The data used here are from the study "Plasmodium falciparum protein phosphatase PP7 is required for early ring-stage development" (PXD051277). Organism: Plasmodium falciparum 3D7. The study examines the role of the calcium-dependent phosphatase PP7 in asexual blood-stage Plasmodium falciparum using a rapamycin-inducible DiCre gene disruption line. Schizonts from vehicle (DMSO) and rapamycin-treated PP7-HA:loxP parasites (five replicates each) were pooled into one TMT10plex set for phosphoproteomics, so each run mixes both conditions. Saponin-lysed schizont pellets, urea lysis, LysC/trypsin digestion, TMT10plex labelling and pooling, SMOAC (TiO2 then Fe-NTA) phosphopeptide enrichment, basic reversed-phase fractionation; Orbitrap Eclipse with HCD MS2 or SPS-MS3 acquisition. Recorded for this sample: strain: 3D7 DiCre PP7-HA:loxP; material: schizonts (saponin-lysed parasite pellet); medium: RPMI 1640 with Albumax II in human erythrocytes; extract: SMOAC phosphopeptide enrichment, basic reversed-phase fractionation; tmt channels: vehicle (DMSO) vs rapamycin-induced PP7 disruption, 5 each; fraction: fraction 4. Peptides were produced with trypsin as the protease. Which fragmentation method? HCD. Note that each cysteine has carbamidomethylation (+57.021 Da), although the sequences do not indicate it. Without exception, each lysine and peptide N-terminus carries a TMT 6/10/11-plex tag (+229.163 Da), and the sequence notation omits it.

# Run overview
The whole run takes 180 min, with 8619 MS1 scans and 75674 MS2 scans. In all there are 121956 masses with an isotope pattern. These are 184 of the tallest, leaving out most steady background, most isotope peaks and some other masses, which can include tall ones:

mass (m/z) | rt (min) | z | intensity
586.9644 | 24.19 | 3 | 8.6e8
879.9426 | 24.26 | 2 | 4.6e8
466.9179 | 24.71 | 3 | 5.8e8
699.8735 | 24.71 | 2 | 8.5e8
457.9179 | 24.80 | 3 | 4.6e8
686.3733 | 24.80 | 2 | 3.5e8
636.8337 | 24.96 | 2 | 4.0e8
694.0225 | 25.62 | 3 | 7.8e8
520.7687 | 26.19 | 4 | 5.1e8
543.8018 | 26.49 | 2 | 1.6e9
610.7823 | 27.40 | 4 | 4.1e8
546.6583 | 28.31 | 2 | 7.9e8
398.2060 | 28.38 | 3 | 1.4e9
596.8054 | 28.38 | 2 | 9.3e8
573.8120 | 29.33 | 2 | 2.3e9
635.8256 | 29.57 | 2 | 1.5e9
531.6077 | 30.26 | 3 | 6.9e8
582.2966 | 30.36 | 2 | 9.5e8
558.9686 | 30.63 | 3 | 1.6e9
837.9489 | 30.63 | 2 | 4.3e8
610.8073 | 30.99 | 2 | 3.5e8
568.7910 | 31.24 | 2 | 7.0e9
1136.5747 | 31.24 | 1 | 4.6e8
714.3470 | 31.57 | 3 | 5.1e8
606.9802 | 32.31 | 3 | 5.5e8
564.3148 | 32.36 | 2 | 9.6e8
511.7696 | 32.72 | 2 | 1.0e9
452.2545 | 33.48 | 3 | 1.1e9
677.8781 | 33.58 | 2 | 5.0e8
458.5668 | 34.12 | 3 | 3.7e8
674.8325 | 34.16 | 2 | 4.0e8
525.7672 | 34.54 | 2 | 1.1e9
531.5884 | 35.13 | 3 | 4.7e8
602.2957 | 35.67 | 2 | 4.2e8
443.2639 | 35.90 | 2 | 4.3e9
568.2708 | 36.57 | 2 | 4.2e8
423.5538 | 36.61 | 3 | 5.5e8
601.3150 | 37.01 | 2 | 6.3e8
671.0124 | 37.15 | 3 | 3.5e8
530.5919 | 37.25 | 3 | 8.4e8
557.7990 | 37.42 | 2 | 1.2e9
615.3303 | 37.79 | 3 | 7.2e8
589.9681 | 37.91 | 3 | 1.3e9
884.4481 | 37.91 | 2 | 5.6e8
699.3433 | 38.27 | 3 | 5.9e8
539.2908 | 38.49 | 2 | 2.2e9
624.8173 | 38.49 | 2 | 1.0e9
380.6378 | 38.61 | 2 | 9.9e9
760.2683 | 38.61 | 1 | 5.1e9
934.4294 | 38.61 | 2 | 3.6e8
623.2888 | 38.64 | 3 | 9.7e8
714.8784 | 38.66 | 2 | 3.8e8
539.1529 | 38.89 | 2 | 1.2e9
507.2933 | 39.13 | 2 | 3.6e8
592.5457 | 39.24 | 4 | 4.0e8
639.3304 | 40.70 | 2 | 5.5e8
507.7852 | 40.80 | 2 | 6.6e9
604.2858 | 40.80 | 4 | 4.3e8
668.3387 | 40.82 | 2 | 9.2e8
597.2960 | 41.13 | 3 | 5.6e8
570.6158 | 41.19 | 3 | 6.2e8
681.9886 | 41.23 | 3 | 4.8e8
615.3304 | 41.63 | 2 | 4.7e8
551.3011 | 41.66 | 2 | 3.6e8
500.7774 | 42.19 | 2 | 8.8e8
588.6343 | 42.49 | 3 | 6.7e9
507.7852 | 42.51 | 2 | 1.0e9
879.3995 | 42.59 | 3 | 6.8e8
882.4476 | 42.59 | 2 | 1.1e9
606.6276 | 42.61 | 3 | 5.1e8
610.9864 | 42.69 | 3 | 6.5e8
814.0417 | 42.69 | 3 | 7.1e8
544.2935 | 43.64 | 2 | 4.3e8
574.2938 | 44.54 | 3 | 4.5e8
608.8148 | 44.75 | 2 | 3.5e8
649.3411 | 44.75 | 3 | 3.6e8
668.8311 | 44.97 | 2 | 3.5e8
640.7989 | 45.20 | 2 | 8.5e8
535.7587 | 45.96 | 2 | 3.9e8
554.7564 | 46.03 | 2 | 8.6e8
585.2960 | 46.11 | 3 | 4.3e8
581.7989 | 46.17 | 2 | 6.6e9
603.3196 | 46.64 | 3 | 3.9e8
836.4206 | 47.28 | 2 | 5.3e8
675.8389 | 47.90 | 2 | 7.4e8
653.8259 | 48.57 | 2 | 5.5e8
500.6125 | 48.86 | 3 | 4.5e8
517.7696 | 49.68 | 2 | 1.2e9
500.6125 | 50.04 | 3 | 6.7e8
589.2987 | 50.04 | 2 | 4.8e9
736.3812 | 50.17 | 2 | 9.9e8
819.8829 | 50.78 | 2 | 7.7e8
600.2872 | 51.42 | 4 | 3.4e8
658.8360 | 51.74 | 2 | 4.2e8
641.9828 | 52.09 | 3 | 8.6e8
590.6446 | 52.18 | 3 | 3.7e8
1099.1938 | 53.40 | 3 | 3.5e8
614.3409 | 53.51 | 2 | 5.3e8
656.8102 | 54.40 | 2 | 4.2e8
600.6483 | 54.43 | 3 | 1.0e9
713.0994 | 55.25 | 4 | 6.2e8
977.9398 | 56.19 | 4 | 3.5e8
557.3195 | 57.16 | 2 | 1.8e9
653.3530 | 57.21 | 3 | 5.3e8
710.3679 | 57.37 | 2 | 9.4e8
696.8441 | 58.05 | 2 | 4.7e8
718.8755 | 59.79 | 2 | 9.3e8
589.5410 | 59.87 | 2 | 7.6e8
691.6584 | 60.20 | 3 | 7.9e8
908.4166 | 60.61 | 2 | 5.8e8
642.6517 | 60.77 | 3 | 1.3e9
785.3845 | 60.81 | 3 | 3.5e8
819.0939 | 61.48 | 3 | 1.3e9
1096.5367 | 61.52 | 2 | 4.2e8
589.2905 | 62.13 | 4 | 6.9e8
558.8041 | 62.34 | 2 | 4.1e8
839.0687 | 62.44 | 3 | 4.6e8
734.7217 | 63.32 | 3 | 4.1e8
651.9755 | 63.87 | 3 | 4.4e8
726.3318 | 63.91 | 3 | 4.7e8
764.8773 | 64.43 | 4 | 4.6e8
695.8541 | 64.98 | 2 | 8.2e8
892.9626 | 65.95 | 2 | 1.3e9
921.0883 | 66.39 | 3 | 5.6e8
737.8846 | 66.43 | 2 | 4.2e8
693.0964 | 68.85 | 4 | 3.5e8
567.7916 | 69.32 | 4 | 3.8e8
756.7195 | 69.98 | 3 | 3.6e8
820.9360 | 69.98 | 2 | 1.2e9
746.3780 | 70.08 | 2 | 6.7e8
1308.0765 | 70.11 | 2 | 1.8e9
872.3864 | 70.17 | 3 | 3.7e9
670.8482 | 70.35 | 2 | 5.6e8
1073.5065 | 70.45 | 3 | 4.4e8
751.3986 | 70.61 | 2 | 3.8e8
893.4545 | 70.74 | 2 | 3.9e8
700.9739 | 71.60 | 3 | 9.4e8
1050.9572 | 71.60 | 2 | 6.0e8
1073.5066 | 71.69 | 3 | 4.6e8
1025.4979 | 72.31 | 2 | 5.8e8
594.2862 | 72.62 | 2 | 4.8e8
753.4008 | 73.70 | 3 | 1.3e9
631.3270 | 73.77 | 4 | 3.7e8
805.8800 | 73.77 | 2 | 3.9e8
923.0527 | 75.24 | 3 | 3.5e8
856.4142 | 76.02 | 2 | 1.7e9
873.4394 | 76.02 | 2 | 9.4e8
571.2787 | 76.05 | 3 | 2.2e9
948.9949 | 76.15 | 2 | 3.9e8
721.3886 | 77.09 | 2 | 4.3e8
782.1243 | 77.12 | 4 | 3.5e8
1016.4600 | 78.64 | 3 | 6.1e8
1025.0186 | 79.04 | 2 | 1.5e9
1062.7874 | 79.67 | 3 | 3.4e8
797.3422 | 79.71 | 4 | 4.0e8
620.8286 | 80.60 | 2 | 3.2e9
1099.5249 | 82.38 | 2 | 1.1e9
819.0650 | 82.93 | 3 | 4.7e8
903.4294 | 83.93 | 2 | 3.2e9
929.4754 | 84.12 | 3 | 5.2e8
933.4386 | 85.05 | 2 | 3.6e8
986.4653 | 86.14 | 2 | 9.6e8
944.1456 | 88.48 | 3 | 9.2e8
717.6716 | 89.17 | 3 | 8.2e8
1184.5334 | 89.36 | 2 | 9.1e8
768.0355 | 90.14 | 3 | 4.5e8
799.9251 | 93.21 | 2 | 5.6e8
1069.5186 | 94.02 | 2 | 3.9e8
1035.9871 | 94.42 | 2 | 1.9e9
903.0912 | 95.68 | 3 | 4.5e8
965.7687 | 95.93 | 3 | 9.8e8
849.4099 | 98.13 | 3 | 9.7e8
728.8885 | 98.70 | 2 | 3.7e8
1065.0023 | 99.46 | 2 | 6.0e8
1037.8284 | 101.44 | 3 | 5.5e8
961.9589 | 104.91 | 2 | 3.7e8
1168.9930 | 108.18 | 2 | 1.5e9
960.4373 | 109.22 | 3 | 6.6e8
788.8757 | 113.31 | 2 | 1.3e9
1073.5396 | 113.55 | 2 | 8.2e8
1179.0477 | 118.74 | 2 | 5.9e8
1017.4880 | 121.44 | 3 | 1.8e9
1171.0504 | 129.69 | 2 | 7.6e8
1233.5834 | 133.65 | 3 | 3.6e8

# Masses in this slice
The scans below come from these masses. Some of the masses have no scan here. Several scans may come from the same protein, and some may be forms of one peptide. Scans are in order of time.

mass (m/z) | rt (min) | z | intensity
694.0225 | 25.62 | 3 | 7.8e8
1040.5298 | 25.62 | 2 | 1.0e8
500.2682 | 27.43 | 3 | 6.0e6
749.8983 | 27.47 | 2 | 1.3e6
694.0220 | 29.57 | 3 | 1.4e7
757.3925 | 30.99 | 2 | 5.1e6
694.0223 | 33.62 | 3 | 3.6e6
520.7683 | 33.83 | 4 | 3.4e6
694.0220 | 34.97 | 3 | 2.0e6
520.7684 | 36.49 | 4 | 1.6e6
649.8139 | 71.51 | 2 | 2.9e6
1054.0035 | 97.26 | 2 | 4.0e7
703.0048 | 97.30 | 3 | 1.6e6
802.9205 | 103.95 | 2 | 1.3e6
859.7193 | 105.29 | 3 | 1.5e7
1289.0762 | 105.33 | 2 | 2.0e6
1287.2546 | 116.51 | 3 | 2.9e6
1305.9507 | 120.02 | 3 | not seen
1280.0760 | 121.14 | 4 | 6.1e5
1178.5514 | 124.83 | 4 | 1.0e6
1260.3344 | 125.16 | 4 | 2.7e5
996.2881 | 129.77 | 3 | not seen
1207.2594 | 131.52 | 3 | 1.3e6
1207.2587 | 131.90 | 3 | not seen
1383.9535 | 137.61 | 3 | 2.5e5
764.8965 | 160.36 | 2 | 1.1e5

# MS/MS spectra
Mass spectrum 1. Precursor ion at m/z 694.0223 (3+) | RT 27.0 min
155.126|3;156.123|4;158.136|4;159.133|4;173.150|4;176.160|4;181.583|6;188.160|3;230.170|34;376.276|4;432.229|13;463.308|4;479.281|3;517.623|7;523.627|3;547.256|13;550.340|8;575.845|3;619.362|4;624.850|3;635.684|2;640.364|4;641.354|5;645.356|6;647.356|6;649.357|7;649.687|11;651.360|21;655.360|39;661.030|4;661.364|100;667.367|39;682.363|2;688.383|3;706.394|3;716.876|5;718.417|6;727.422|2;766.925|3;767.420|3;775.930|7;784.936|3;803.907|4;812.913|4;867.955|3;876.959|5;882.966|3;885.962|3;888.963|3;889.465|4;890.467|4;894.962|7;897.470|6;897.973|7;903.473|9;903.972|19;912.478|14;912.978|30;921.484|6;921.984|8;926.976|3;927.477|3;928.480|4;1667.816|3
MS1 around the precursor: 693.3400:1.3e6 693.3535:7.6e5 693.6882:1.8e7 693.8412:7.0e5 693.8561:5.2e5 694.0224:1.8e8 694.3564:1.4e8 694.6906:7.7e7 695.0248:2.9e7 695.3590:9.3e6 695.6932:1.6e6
Ranked matches:
  SDDRESKSS(ph)SSK - 95%
What each peak is: 230.17 [whole tag], 376.28 [y1], 432.23 [b2], 463.31 [y2], 547.26 [b3], 550.34 [y3], 575.85 [y7-H3PO4^2], 619.36 [y4-H3PO4], 640.36 [y8-H3PO4^2], 661.36 [p-H3PO4^3], 682.36 [b8^2], 706.39 [y5-H3PO4], 716.88 [b9-H3PO4^2], 718.42 [y9-H3PO4^2], 775.93 [y10-H3PO4^2], 803.91 [b11-H3PO4^2]

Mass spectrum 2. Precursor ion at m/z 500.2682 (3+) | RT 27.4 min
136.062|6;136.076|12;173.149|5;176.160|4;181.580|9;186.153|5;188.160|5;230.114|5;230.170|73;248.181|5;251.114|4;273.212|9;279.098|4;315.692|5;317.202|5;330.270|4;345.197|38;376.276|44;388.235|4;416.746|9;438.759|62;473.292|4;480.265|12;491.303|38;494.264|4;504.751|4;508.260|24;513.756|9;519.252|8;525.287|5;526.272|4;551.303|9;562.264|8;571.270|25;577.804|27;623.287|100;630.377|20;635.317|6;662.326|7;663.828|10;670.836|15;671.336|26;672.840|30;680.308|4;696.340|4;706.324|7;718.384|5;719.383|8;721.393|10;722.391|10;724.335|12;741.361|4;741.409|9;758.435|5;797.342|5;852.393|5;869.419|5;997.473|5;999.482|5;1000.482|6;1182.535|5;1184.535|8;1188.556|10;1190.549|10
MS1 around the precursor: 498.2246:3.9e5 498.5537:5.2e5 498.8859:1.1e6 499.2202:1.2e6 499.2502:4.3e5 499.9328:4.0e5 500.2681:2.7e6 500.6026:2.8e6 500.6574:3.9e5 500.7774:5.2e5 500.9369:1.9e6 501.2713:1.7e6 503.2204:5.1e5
Ranked matches:
  DYDTQRDK - 99%
What each peak is: 136.08 [imm Y], 230.11 [int. TQ], 230.17 [whole tag], 279.10 [int. YD], 315.69 [y3-NH3^2], 317.20 [a1], 345.20 [b1], 376.28 [y1], 388.24 [y4^2], 438.76 [y5^2], 473.29 [y2-H2O], 480.27 [a2], 491.30 [y2], 494.26 [p-H2O^3], 504.75 [b6^2], 508.26 [b2], 562.26 [b7^2], 577.80 [y7^2], 623.29 [b3], 630.38 [y3-NH3], 696.34 [a4], 706.32 [b4-H2O], 724.34 [b4], 758.44 [y4-NH3], 852.39 [b5]

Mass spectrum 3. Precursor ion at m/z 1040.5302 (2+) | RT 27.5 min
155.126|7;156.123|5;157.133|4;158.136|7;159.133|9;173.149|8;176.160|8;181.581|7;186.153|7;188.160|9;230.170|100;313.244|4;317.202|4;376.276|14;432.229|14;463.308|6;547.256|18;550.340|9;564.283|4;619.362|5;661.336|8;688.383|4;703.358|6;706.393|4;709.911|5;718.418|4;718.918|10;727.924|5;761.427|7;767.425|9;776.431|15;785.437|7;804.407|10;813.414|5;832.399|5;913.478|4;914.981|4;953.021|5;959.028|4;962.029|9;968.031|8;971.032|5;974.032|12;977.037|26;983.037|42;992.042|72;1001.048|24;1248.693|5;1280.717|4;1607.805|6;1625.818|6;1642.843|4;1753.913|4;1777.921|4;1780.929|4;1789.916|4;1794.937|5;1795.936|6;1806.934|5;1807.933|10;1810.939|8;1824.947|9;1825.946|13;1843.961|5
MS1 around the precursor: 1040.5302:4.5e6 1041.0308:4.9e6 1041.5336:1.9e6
The same neutral mass as scan 1, at another charge. Recurring here: that scan's b2, b3, y1, y2 and y3.
Ranked matches:
  SDDRESKSS(ph)SSK - 50%
  SDDRESKS(ph)SSSK - 20%
  SDDRES(ph)KSSSSK - 15%
What each peak is, taking the likeliest candidate: 230.17 [whole tag], 317.20 [b1], 376.28 [y1], 432.23 [b2], 463.31 [y2], 547.26 [b3], 550.34 [y3], 619.36 [y4-H3PO4], 703.36 [b4], 706.39 [y5-H3PO4], 718.42 [y9-H3PO4^2], 804.41 [a5], 832.40 [b5]

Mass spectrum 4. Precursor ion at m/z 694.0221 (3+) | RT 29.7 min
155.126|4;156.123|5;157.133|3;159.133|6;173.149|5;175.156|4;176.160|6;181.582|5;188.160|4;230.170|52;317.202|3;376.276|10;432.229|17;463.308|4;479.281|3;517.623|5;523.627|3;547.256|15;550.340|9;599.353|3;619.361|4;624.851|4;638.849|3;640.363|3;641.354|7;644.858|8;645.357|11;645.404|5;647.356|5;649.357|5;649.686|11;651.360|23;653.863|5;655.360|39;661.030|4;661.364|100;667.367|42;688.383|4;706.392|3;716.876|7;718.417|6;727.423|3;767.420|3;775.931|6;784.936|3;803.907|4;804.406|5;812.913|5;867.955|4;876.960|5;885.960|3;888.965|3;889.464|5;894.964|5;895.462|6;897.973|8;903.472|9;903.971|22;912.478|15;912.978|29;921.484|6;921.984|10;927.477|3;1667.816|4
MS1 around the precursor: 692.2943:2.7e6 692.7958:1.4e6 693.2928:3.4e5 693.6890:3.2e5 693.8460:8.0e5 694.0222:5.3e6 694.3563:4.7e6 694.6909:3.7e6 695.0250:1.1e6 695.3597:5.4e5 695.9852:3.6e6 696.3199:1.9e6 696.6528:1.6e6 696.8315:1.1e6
Same precursor as scan 1, but 3 min later. The peaks in common include that scan's b2, b3, y1, y2 and y3.
Ranked matches:
  SDDRESKSS(ph)SSK - 75%
  SDDRESKS(ph)SSSK - 25%
What each peak is, taking the likeliest candidate: 230.17 [whole tag], 317.20 [b1], 376.28 [y1], 432.23 [b2], 463.31 [y2], 547.26 [b3], 550.34 [y3], 619.36 [y4-H3PO4], 638.85 [b7^2], 640.36 [y8-H3PO4^2], 661.36 [p-H3PO4^3], 706.39 [y5-H3PO4], 716.88 [b9-H3PO4^2], 718.42 [y9-H3PO4^2], 775.93 [y10-H3PO4^2], 803.91 [b11-H3PO4^2], 804.41 [b11-H3PO4^2 isotope]

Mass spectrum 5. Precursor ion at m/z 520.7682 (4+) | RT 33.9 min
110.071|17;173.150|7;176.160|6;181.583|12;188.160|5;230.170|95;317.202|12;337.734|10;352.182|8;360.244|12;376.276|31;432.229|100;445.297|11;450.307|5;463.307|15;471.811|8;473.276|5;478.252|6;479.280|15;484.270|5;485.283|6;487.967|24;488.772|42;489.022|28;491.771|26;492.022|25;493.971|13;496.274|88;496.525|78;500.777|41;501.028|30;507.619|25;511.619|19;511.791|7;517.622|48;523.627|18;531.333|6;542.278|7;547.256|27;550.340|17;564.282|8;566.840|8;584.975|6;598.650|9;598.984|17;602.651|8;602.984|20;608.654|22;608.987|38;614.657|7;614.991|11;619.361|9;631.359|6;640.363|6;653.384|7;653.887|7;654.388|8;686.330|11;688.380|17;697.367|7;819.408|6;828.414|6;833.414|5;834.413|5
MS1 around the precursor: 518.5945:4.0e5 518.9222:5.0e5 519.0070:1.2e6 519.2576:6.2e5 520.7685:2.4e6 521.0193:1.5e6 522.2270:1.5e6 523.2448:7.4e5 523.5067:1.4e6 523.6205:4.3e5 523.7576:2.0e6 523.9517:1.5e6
The same neutral mass as scan 1, at another charge, but 7 min later. Shared peaks include that scan's b2, b3, y1, y2 and y3.
Ranked matches:
  SDDRESKSS(ph)SSK - 65%
  SDDRESKS(ph)SSSK - 20%
  SDDRES(ph)KSSSSK - 10%
What each peak is, taking the likeliest candidate: 230.17 [whole tag], 317.20 [b1], 352.18 [b4^2], 376.28 [y1], 432.23 [b2], 445.30 [y2-H2O], 463.31 [y2], 496.27 [p-H3PO4^4], 496.53 [p-H3PO4^4 isotope], 547.26 [b3], 550.34 [y3], 619.36 [y4-H3PO4], 640.36 [y8-H3PO4^2], 686.33 [b4-NH3]

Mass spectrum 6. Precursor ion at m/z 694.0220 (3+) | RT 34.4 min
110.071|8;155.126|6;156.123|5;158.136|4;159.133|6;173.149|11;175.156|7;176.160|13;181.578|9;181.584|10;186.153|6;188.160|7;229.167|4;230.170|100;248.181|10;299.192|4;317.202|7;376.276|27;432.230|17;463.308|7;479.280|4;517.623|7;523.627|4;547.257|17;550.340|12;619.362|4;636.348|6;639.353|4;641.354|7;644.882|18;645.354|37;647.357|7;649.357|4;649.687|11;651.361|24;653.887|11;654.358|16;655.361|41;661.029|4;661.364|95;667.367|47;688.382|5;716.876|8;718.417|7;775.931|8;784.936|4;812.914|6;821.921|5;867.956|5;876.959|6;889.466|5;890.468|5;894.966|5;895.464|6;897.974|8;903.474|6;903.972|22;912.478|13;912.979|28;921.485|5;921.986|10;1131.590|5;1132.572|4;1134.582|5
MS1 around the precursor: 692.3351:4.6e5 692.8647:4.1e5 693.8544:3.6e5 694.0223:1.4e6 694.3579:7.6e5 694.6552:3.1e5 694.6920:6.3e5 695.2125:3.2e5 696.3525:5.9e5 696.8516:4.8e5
Same precursor as scan 1, but 7 min later. The peaks in common include scan 1's b2, b3, y1, y2 and y3.
Ranked matches:
  SDDRESKSS(ph)SSK - 75%
  SDDRES(ph)KSSSSK - 15%
  SDDRESKS(ph)SSSK - 10%
What each peak is, taking the likeliest candidate: 230.17 [whole tag], 317.20 [b1], 376.28 [y1], 432.23 [b2], 463.31 [y2], 547.26 [b3], 550.34 [y3], 619.36 [y4-H3PO4], 661.36 [p-H3PO4^3], 716.88 [b9-H3PO4^2], 718.42 [y9-H3PO4^2], 775.93 [y10-H3PO4^2]

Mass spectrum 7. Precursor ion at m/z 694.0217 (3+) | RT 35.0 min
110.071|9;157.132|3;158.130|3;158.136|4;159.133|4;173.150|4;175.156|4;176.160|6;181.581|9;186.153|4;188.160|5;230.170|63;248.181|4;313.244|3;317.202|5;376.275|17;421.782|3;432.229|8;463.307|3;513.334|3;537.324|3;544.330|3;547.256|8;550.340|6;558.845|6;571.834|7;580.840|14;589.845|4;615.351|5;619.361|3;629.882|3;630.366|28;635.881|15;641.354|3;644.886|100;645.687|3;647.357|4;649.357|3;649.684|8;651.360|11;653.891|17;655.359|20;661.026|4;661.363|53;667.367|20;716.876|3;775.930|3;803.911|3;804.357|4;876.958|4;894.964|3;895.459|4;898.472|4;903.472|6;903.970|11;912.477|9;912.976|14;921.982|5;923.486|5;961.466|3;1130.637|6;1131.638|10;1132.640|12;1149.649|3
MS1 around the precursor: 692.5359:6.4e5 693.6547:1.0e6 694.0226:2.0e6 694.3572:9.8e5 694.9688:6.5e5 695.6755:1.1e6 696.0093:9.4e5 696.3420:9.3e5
The same precursor as scan 1, but 8 min later. Shared peaks include scan 1's b2, b3, y1, y2 and y3.
Ranked matches:
  SDDRESKSS(ph)SSK - 65%
  SDDRESKS(ph)SSSK - 20%
  SDDRES(ph)KSSSSK - 10%
What each peak is, taking the likeliest candidate: 230.17 [whole tag], 317.20 [b1], 376.28 [y1], 432.23 [b2], 463.31 [y2], 547.26 [b3], 550.34 [y3], 619.36 [y4-H3PO4], 661.36 [p-H3PO4^3], 716.88 [b9-H3PO4^2], 775.93 [y10-H3PO4^2], 803.91 [b11-H3PO4^2]

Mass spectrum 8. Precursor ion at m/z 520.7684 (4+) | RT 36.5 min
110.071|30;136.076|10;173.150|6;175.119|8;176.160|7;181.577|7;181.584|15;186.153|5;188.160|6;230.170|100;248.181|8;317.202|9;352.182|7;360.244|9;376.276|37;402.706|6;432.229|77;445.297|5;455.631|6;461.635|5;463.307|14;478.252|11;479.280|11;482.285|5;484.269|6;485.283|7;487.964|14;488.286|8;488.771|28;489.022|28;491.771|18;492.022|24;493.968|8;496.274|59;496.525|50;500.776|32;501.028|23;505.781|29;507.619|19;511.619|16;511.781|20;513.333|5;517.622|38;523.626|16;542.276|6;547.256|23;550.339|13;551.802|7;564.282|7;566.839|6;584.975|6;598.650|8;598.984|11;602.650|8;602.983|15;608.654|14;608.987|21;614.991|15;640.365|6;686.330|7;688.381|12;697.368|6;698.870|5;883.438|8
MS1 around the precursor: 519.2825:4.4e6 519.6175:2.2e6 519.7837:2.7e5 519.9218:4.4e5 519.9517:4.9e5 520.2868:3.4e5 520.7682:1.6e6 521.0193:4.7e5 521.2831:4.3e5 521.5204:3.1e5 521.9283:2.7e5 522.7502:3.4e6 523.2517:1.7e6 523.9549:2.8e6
Same neutral mass as scan 1, in a different charge state, but 10 min later. Shared peaks include that scan's b2, b3, y1, y2 and y3.
Ranked matches:
  SDDRESKSS(ph)SSK - 50%
  SDDRESKS(ph)SSSK - 25%
  SDDRES(ph)KSSSSK - 15%
What each peak is, taking the likeliest candidate: 230.17 [whole tag], 317.20 [b1], 352.18 [b4^2], 376.28 [y1], 432.23 [b2], 445.30 [y2-H2O], 463.31 [y2], 496.27 [p-H3PO4^4], 496.53 [p-H3PO4^4 isotope], 547.26 [b3], 550.34 [y3], 640.37 [y8-H3PO4^2], 686.33 [b4-NH3]

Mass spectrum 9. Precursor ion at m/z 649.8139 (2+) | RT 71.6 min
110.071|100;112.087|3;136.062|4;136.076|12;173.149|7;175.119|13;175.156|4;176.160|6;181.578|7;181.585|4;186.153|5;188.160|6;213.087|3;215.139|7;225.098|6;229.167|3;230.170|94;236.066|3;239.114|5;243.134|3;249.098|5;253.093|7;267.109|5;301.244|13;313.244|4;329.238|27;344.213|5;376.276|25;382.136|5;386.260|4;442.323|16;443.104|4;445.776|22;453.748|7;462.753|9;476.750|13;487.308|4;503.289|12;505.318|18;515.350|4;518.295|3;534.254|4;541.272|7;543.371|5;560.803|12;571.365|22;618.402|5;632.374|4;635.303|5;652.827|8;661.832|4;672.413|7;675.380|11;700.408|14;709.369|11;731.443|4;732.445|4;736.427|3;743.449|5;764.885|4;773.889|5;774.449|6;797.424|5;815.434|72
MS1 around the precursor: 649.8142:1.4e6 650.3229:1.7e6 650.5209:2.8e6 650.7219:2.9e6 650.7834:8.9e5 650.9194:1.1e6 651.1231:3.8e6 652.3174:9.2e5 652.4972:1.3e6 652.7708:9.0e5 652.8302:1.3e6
Ranked matches: no peptide assigned

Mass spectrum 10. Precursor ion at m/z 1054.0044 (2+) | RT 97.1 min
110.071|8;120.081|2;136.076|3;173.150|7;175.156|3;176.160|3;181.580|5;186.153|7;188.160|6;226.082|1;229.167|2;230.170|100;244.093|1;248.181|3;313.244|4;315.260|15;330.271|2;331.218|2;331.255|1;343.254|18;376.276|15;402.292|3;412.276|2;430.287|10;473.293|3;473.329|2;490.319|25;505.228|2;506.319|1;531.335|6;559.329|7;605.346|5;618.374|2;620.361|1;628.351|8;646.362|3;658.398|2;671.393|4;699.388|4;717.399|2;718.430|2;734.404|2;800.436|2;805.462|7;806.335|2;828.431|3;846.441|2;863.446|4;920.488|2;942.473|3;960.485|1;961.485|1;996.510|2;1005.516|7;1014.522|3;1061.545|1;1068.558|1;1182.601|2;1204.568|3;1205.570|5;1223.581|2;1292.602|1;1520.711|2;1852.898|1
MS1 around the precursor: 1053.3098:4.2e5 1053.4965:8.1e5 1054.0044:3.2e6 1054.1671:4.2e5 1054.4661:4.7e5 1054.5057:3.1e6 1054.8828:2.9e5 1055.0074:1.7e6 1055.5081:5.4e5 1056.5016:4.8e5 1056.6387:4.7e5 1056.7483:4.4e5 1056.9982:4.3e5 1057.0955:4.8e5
Ranked matches:
  LSES(ph)AENFDSLDNK - 85%
  LSESAENFDS(ph)LDNK - 10%
What each peak is, taking the likeliest candidate: 120.08 [imm F], 230.17 [whole tag], 315.26 [a1], 343.25 [b1], 376.28 [y1], 402.29 [a2], 412.28 [b2-H2O], 430.29 [b2], 473.29 [y2-NH3], 490.32 [y2], 531.34 [a3], 559.33 [b3], 605.35 [y3], 628.35 [b4-H3PO4], 699.39 [b5-H3PO4], 718.43 [y4], 805.46 [y5], 828.43 [b6-H3PO4], 920.49 [y6], 942.47 [b7-H3PO4], 1204.57 [b9-H3PO4]

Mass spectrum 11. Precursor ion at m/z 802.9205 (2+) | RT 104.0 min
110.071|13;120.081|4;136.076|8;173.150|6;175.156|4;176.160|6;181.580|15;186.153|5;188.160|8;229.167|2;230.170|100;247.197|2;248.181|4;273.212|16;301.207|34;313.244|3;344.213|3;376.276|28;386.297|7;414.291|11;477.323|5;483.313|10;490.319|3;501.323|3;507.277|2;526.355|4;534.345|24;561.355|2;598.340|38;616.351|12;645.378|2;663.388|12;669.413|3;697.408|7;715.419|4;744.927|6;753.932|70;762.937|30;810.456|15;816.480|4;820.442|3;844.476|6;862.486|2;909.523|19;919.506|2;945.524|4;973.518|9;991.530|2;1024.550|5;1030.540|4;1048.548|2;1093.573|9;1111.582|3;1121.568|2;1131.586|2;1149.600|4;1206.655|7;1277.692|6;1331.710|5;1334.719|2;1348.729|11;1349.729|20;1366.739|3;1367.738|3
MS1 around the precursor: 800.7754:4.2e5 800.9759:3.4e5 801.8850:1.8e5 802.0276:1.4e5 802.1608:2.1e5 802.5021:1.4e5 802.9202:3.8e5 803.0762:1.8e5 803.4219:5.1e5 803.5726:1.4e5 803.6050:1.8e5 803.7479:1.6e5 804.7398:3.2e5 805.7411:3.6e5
Ranked matches:
  AIS(ph)DVFEGTK - 99%
What each peak is: 120.08 [imm F], 230.17 [whole tag], 273.21 [a1], 301.21 [b1], 376.28 [y1], 386.30 [a2], 414.29 [b2], 477.32 [y2], 483.31 [b3-H3PO4], 534.35 [y3], 598.34 [b4-H3PO4], 645.38 [y4-H2O], 663.39 [y4], 697.41 [b5-H3PO4], 753.93 [p-H3PO4^2], 810.46 [y5], 844.48 [b6-H3PO4], 909.52 [y6], 973.52 [b7-H3PO4], 1024.55 [y7], 1030.54 [b8-H3PO4], 1093.57 [y8-H3PO4], 1131.59 [b9-H3PO4], 1206.66 [y9-H3PO4]

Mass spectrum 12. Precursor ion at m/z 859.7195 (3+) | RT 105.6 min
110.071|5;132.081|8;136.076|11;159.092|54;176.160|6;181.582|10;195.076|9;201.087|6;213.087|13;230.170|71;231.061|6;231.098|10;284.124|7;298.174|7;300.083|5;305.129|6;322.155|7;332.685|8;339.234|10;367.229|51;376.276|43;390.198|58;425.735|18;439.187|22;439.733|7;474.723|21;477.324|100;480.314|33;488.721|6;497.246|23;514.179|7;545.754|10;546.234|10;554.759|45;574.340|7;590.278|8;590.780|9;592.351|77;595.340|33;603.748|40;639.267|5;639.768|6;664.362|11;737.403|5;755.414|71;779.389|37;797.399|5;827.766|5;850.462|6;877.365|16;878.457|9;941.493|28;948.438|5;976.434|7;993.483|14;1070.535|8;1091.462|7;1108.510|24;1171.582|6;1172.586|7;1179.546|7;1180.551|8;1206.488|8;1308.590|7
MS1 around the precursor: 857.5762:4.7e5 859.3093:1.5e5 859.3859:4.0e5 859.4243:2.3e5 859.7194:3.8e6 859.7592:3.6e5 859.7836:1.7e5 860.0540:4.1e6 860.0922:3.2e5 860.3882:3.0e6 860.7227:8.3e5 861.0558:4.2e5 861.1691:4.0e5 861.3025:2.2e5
Ranked matches:
  HIDS(ph)DVDDAETEWYDTK - 99%
What each peak is: 110.07 [imm H], 136.08 [imm Y], 159.09 [imm W], 201.09 [int. AE], 213.09 [int. ET-H2O], 230.17 [whole tag], 231.06 [int. DD], 231.10 [int. ET], 298.17 [b3^2], 332.69 [b4-H3PO4^2], 339.23 [a1], 367.23 [b1], 376.28 [y1], 390.20 [b5-H3PO4^2], 439.19 [b5^2], 439.73 [b6-H3PO4^2], 477.32 [y2], 480.31 [b2], 488.72 [b6^2], 497.25 [b7-H3PO4^2], 546.23 [b7^2], 554.76 [b8-H3PO4^2], 574.34 [y3-H2O], 590.28 [b9-H3PO4^2], 590.78 [b9-H3PO4^2 isotope], 592.35 [y3], 595.34 [b3], 603.75 [b8^2], 639.27 [b9^2], 639.77 [b9^2 isotope], 664.36 [b4-H3PO4], 737.40 [y4-H2O], 755.41 [y4], 779.39 [b5-H3PO4], 877.37 [b5], 878.46 [b6-H3PO4], 941.49 [y5], 948.44 [a6], 976.43 [b6], 993.48 [b7-H3PO4], 1070.54 [y6], 1091.46 [b7], 1108.51 [b8-H3PO4], 1171.58 [y7], 1172.59 [y7 isotope], 1179.55 [b9-H3PO4], 1180.55 [b9-H3PO4 isotope], 1206.49 [b8], 1308.59 [b10-H3PO4]

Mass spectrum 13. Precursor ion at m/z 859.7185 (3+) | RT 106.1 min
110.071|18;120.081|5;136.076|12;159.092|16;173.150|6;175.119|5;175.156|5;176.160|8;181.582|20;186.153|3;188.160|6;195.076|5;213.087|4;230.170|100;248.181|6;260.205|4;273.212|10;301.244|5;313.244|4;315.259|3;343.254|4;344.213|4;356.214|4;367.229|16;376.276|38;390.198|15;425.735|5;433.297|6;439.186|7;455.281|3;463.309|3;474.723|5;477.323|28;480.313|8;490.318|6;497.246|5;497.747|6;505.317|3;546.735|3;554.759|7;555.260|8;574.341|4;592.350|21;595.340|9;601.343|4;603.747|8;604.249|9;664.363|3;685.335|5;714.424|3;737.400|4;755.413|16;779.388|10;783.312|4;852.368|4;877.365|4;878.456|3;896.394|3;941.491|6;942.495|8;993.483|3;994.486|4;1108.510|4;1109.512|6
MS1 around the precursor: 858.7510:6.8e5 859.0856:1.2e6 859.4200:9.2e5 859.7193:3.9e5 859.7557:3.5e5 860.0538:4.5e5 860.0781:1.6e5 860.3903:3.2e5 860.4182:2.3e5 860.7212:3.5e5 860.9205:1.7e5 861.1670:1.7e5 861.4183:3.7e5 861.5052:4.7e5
Same precursor as scan 12. Recurring here: scan 12's b5, b5^2, b8^2, y1, y2, y3, y4 and y5.
Ranked matches:
  HIDS(ph)DVDDAETEWYDTK - 99%
What each peak is: 110.07 [imm H], 136.08 [imm Y], 159.09 [imm W], 230.17 [whole tag], 367.23 [b1], 376.28 [y1], 390.20 [b5-H3PO4^2], 439.19 [b5^2], 477.32 [y2], 480.31 [b2], 497.25 [b7-H3PO4^2], 497.75 [b7-H3PO4^2 isotope], 554.76 [b8-H3PO4^2], 555.26 [b8-H3PO4^2 isotope], 574.34 [y3-H2O], 592.35 [y3], 595.34 [b3], 603.75 [b8^2], 604.25 [b8^2 isotope], 664.36 [b4-H3PO4], 737.40 [y4-H2O], 755.41 [y4], 779.39 [b5-H3PO4], 877.37 [b5], 878.46 [b6-H3PO4], 941.49 [y5], 993.48 [b7-H3PO4], 994.49 [b7-H3PO4 isotope], 1108.51 [b8-H3PO4]

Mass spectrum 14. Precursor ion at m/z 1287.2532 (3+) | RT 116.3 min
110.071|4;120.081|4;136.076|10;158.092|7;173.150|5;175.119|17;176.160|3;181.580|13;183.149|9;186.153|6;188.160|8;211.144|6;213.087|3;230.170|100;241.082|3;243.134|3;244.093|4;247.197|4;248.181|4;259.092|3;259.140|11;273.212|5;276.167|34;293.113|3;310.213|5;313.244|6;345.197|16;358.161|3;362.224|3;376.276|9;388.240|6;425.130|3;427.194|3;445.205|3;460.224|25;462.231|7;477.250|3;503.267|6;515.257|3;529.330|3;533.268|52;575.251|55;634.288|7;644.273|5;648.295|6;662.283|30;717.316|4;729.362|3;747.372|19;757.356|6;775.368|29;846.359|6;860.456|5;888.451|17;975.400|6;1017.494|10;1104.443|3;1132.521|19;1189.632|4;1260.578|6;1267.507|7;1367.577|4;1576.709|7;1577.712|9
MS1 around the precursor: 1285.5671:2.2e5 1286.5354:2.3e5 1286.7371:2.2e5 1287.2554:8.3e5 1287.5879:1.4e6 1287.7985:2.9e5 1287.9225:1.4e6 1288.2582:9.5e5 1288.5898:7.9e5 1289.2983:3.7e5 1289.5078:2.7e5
Ranked matches:
  DDDSLLEDQYSFGNKPIVYEEES(ph)DAGETR - 99%
What each peak is: 120.08 [imm F], 136.08 [imm Y], 158.09 [y1-NH3], 175.12 [y1], 183.15 [int. PI-CO], 211.14 [int. PI], 230.17 [whole tag], 241.08 [int. EE-H2O], 243.13 [int. LE], 244.09 [int. DQ], 259.09 [int. EE], 259.14 [y2-NH3], 276.17 [y2], 293.11 [int. YE], 310.21 [int. PIV], 345.20 [b1], 358.16 [int. LED], 445.21 [y4-NH3], 460.22 [b2], 462.23 [y4], 515.26 [y5-H2O], 529.33 [int. GNK], 533.27 [y5], 575.25 [b3], 634.29 [a4], 644.27 [b4-H2O], 648.30 [y6], 662.28 [b4], 717.32 [y7-H3PO4], 747.37 [a5], 757.36 [b5-H2O], 775.37 [b5], 846.36 [y8-H3PO4], 860.46 [a6], 888.45 [b6], 975.40 [y9-H3PO4], 1017.49 [b7], 1104.44 [y10-H3PO4], 1132.52 [b8], 1260.58 [b9], 1267.51 [y11-H3PO4], 1576.71 [y14-H3PO4], 1577.71 [y14-H3PO4 isotope]

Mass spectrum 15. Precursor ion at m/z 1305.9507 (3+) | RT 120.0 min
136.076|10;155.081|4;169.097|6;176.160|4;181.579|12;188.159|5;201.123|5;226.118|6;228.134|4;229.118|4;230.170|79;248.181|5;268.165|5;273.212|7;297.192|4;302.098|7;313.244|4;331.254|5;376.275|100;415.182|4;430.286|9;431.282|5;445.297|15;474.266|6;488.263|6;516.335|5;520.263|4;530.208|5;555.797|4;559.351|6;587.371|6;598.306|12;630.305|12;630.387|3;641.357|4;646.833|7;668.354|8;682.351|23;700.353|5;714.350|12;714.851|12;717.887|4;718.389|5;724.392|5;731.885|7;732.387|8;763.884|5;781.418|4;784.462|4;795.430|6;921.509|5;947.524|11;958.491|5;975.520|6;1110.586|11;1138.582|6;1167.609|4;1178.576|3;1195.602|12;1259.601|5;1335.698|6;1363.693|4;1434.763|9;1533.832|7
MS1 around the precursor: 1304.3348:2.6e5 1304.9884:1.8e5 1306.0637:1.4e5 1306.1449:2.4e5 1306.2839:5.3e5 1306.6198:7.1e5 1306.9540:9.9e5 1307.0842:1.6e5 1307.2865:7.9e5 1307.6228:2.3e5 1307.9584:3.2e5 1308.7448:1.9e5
Ranked matches: unidentified

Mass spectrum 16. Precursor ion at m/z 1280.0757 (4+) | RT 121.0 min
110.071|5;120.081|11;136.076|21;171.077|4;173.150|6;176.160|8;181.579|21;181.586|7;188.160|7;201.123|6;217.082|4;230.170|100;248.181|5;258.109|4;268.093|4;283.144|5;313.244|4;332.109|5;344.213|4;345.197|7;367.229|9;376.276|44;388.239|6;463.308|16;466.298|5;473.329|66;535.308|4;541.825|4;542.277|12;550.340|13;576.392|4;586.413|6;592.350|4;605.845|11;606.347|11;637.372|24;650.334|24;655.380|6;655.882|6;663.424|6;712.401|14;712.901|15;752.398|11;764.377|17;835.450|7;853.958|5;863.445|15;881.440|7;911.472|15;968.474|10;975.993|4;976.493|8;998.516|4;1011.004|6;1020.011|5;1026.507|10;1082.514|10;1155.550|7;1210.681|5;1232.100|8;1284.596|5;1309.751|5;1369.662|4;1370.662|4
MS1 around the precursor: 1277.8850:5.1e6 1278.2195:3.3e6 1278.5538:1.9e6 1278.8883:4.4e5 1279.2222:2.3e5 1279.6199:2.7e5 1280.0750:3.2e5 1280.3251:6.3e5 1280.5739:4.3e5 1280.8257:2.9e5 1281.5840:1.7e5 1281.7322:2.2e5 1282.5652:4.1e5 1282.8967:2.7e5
Ranked matches:
  HVKEEEVNVS(ph)DDESM(ox)ATYFDDTSSYSDISSLNSEDSSSK - 90%
What each peak is: 110.07 [imm H], 120.08 [imm F], 136.08 [imm Y], 230.17 [whole tag], 332.11 [int. DES], 367.23 [b1], 376.28 [y1], 463.31 [y2], 466.30 [b2], 550.34 [y3], 605.85 [b6^2], 606.35 [b6^2 isotope], 637.37 [y4], 655.38 [b7^2], 655.88 [b7^2 isotope], 712.40 [b8^2], 712.90 [b8^2 isotope], 752.40 [y5], 853.96 [b11-H3PO4^2], 881.44 [y6], 911.47 [b12-H3PO4^2], 968.47 [y7], 975.99 [b13-H3PO4^2], 976.49 [b13-H3PO4^2 isotope], 1082.51 [y8], 1210.68 [b6], 1309.75 [b7], 1369.66 [y11], 1370.66 [y11 isotope]

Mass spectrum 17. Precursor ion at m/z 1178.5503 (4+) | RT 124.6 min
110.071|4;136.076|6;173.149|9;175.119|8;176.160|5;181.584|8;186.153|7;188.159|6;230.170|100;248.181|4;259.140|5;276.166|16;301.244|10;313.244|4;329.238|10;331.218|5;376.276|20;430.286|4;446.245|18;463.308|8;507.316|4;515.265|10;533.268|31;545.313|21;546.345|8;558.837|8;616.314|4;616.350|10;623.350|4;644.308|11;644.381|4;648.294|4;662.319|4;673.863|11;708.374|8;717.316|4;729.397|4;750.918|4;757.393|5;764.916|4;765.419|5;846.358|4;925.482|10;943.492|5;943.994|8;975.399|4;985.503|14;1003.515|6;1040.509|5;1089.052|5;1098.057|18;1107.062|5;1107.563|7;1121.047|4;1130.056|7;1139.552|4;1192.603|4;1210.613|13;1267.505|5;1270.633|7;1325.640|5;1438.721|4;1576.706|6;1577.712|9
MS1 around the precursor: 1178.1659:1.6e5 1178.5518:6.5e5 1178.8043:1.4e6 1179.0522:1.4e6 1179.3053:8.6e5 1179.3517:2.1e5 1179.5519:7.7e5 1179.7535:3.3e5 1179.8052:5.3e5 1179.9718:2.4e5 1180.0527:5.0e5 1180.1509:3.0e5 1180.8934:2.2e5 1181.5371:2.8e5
Against scan 14, this peptide measures about 851.43 Da heavier. Shared peaks include scan 14's y1, y2, y5 and y6.
Ranked matches:
  VTDVKDDDS(ph)LLEDQYSFGNKPIVYEEES(ph)DAGETR - 99%
What each peak is: 136.08 [imm Y], 175.12 [y1], 230.17 [whole tag], 259.14 [y2-NH3], 276.17 [y2], 301.24 [a1], 329.24 [b1], 430.29 [b2], 533.27 [y5], 545.31 [b3], 558.84 [b6^2], 616.35 [b7^2], 644.38 [b4], 648.29 [y6], 673.86 [b8^2], 708.37 [b9-H3PO4^2], 717.32 [y7-H3PO4], 764.92 [b10-H3PO4^2], 765.42 [b10-H3PO4^2 isotope], 846.36 [y8-H3PO4], 943.49 [b13-H3PO4^2], 943.99 [b13-H3PO4^2 isotope], 975.40 [y9-H3PO4], 1089.05 [b15-H3PO4^2], 1267.51 [y11-H3PO4], 1576.71 [y14-H3PO4], 1577.71 [y14-H3PO4 isotope]

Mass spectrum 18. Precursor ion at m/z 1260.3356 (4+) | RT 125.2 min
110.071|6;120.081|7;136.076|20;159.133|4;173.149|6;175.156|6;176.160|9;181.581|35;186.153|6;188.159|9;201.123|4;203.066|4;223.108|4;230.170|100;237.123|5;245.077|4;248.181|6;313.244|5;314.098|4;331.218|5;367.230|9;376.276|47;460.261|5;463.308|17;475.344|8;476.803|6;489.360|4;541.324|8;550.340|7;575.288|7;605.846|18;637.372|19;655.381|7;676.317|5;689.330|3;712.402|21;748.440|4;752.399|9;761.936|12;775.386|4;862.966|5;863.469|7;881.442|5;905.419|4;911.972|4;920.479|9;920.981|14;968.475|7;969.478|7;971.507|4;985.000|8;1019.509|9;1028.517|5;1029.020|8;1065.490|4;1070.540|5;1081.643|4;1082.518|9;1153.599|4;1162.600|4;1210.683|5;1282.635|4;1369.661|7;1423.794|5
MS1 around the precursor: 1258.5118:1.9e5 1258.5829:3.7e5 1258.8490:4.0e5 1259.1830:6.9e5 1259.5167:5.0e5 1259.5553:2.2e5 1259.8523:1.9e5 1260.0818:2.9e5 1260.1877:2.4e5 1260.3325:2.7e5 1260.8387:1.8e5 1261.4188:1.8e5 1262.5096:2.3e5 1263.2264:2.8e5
Ranked matches:
  HVKEEEVNVSDDESM(ox)ATYFDDTSSYSDISSLNSEDSSSK as its M+1 isotope - 99%
What each peak is: 110.07 [imm H], 120.08 [imm F], 136.08 [imm Y], 201.12 [int. IS], 203.07 [int. SD], 230.17 [whole tag], 245.08 [int. DE], 367.23 [b1], 376.28 [y1], 463.31 [y2], 476.80 [b4^2], 541.32 [b5^2], 550.34 [y3], 605.85 [b6^2], 637.37 [y4], 655.38 [b7^2], 712.40 [b8^2], 752.40 [y5], 761.94 [b9^2], 862.97 [b11^2], 863.47 [b11^2 isotope], 881.44 [y6], 911.97 [b12-NH3^2], 920.48 [b12^2], 920.98 [b12^2 isotope], 968.48 [y7], 969.48 [y7 isotope], 985.00 [b13^2], 1019.51 [b14-H2O^2], 1028.52 [b14^2], 1029.02 [b14^2 isotope], 1065.49 [y8-NH3], 1081.64 [b5], 1082.52 [y8], 1210.68 [b6], 1282.64 [y10], 1369.66 [y11], 1423.79 [b8]

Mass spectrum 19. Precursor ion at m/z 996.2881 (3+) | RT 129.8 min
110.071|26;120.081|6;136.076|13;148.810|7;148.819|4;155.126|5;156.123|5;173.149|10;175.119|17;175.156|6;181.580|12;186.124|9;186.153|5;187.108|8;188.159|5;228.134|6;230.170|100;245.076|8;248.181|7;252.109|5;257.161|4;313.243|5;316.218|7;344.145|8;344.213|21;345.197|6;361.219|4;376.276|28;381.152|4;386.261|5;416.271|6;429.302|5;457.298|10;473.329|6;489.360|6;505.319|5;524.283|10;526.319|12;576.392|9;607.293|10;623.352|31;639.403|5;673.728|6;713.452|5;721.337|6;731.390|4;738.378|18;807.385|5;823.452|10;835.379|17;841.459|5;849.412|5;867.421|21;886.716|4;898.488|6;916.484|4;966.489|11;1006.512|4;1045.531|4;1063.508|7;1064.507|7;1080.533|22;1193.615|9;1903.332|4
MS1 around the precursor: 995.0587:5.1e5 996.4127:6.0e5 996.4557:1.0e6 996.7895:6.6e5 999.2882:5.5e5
Ranked matches: not identified

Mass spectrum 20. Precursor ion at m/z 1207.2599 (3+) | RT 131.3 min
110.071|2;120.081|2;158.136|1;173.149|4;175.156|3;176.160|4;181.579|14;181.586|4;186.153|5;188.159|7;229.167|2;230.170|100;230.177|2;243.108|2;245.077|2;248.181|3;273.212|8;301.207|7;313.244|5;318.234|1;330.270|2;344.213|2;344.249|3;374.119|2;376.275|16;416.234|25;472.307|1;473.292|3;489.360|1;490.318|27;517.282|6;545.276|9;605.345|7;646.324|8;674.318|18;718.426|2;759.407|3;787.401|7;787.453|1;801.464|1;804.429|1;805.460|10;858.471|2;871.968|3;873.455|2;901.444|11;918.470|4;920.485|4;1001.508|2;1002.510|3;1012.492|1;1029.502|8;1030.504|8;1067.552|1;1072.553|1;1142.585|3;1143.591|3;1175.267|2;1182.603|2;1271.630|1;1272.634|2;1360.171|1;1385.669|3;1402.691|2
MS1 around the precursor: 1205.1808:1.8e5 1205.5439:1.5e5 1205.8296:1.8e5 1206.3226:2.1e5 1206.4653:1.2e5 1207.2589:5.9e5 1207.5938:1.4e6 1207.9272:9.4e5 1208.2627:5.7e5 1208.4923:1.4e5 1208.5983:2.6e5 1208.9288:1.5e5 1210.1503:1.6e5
Against scan 10, this peptide measures about 1512.76 Da heavier. The peaks in common include scan 10's y1, y2, y3, y4, y5 and y6.
Ranked matches:
  ADEELNQIENKLSES(ph)AENFDSLDNK - 55%
  ADEELNQIENKLS(ph)ESAENFDSLDNK - 45%
What each peak is, taking the likeliest candidate: 120.08 [imm F], 230.17 [whole tag], 243.11 [int. NQ], 245.08 [int. DE], 273.21 [a1], 301.21 [b1], 374.12 [int. DEE], 376.28 [y1], 416.23 [b2], 472.31 [y2-H2O], 473.29 [y2-NH3], 490.32 [y2], 517.28 [a3], 545.28 [b3], 605.35 [y3], 646.32 [a4], 674.32 [b4], 718.43 [y4], 759.41 [a5], 787.40 [b5], 787.45 [y5-H2O], 805.46 [y5], 871.97 [b11^2], 873.46 [a6], 901.44 [b6], 920.49 [y6], 1001.51 [a7], 1029.50 [b7], 1030.50 [b7 isotope], 1067.55 [y7], 1142.59 [b8], 1143.59 [b8 isotope], 1271.63 [b9], 1360.17 [y19^2], 1385.67 [b10], 1402.69 [b21-H3PO4^2]

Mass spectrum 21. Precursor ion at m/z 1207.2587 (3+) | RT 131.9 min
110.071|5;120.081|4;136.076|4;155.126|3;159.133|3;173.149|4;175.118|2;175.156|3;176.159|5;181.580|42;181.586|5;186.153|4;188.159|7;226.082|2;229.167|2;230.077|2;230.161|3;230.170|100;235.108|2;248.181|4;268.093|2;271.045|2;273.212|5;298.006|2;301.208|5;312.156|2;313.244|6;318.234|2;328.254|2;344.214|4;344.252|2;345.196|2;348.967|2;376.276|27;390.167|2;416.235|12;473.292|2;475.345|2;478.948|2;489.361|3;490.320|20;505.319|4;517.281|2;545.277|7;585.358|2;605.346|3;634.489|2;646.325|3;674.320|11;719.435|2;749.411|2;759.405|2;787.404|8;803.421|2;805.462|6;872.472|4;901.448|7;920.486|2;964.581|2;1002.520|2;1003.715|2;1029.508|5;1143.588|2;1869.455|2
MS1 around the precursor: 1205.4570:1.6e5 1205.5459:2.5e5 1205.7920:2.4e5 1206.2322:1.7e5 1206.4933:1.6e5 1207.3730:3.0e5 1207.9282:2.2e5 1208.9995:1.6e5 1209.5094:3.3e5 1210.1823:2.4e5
Compared with scan 10, the neutral mass is about 1512.76 Da heavier. Shared peaks include that scan's y1, y2, y3, y5 and y6.
Ranked matches:
  ADEELNQIENKLSES(ph)AENFDSLDNK - 55%
  ADEELNQIENKLS(ph)ESAENFDSLDNK - 45%
What each peak is, taking the likeliest candidate: 120.08 [imm F], 230.17 [whole tag], 273.21 [a1], 301.21 [b1], 376.28 [y1], 416.24 [b2], 473.29 [y2-NH3], 490.32 [y2], 517.28 [a3], 545.28 [b3], 605.35 [y3], 646.33 [a4], 674.32 [b4], 759.41 [a5], 787.40 [b5], 805.46 [y5], 901.45 [b6], 920.49 [y6], 1029.51 [b7]

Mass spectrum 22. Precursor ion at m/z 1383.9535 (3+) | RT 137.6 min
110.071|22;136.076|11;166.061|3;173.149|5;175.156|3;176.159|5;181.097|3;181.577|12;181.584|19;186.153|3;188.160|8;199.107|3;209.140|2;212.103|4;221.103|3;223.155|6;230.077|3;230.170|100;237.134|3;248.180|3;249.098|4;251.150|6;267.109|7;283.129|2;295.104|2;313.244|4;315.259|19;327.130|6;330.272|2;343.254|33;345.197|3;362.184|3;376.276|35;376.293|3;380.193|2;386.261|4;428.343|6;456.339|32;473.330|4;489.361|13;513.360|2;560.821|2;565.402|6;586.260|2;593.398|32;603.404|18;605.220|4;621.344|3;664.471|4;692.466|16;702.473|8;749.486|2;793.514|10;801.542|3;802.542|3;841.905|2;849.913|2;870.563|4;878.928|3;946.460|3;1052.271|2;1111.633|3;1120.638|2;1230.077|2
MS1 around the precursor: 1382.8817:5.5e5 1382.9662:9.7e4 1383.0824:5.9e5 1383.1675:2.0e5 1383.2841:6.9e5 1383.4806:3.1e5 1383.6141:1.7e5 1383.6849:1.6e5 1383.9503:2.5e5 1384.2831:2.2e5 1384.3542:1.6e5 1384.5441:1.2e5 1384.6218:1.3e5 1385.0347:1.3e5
Ranked matches: no confident match

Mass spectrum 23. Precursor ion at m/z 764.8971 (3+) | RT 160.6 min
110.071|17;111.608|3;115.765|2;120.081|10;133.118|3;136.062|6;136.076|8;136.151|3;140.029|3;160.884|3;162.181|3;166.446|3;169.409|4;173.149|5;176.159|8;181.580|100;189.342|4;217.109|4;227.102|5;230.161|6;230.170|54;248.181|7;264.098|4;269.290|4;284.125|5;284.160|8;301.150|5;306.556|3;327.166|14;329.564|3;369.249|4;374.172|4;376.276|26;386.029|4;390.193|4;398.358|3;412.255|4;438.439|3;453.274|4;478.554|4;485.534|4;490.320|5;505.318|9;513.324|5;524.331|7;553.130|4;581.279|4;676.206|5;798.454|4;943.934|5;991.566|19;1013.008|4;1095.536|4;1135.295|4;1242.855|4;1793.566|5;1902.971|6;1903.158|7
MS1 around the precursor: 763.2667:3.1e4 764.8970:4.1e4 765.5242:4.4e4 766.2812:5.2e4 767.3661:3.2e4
Ranked matches: no peptide assigned

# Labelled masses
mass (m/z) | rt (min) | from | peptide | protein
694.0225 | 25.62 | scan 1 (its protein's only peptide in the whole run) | SDDRESKSS(ph)SSK | Early transcribed membrane protein 4 (Q8IFM9) (rests on one peptide)
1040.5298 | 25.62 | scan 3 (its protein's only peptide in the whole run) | SDDRESKSS(ph)SSK (site uncertain) | Early transcribed membrane protein 4 (Q8IFM9) (rests on one peptide)
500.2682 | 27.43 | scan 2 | DYDTQRDK | 60S ribosomal protein L1, putative (Q8IL58)
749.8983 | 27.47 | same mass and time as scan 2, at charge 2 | DYDTQRDK | 60S ribosomal protein L1, putative (Q8IL58)
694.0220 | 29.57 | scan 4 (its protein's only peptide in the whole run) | SDDRESKSS(ph)SSK (site uncertain) | Early transcribed membrane protein 4 (Q8IFM9) (rests on one peptide)
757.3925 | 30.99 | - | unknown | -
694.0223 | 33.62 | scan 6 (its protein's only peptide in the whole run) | SDDRESKSS(ph)SSK (site uncertain) | Early transcribed membrane protein 4 (Q8IFM9) (rests on one peptide)
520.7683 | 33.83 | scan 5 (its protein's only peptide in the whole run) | SDDRESKSS(ph)SSK (site uncertain) | Early transcribed membrane protein 4 (Q8IFM9) (rests on one peptide)
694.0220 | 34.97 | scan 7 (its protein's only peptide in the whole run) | SDDRESKSS(ph)SSK (site uncertain) | Early transcribed membrane protein 4 (Q8IFM9) (rests on one peptide)
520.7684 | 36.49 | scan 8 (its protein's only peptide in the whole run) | SDDRESKSS(ph)SSK (site uncertain) | Early transcribed membrane protein 4 (Q8IFM9) (rests on one peptide)
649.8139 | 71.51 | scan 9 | unknown | -
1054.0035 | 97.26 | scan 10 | LSES(ph)AENFDSLDNK (site uncertain) | 26S proteasome regulatory subunit RPN7, putative (Q8II71)
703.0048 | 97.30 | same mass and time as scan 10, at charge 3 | LSES(ph)AENFDSLDNK (site uncertain) | 26S proteasome regulatory subunit RPN7, putative (Q8II71)
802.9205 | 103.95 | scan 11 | AIS(ph)DVFEGTK | 60S ribosomal protein L1, putative (Q8IL58)
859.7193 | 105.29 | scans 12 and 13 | HIDS(ph)DVDDAETEWYDTK | Plasmodium RESA N-terminal domain-containing protein (Q8IK74)
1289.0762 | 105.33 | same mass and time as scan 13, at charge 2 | HIDS(ph)DVDDAETEWYDTK | Plasmodium RESA N-terminal domain-containing protein (Q8IK74)
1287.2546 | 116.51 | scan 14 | DDDSLLEDQYSFGNKPIVYEEES(ph)DAGETR | Plasmodium RESA N-terminal domain-containing protein (Q8IK74)
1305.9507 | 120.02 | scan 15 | unknown | -
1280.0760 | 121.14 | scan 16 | HVKEEEVNVS(ph)DDESM(ox)ATYFDDTSSYSDISSLNSEDSSSK | Plasmodium RESA N-terminal domain-containing protein (Q8IK74)
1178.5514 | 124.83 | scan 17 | VTDVKDDDS(ph)LLEDQYSFGNKPIVYEEES(ph)DAGETR | Plasmodium RESA N-terminal domain-containing protein (Q8IK74)
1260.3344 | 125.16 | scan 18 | HVKEEEVNVSDDESM(ox)ATYFDDTSSYSDISSLNSEDSSSK as its M+1 isotope | Plasmodium RESA N-terminal domain-containing protein (Q8IK74)
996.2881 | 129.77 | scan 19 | unknown | -
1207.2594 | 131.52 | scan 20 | ADEELNQIENKLSES(ph)AENFDSLDNK (site uncertain) | 26S proteasome regulatory subunit RPN7, putative (Q8II71)
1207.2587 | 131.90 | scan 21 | ADEELNQIENKLSES(ph)AENFDSLDNK (site uncertain) | 26S proteasome regulatory subunit RPN7, putative (Q8II71)
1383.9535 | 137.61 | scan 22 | unknown | -
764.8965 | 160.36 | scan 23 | unknown | -

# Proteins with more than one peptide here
- Scans 2 and 11: 2 peptides of 60S ribosomal protein L1, putative (PF3D7_1441200, Q8IL58). These scans cover residues 12-21 and 39-46 of its 217 residues.
- Scans 10, 20 and 21: 2 peptides of 26S proteasome regulatory subunit RPN7, putative (PF3D7_1129200, Q8II71). These scans cover residues 81-105 of its 393 residues.
- Scans 12, 13, 14, 16, 17 and 18: 4 peptides of Plasmodium RESA N-terminal domain-containing protein (PF3D7_1476300, Q8IK74). These scans cover residues 349-365, 448-486 and 515-548 of its 572 residues.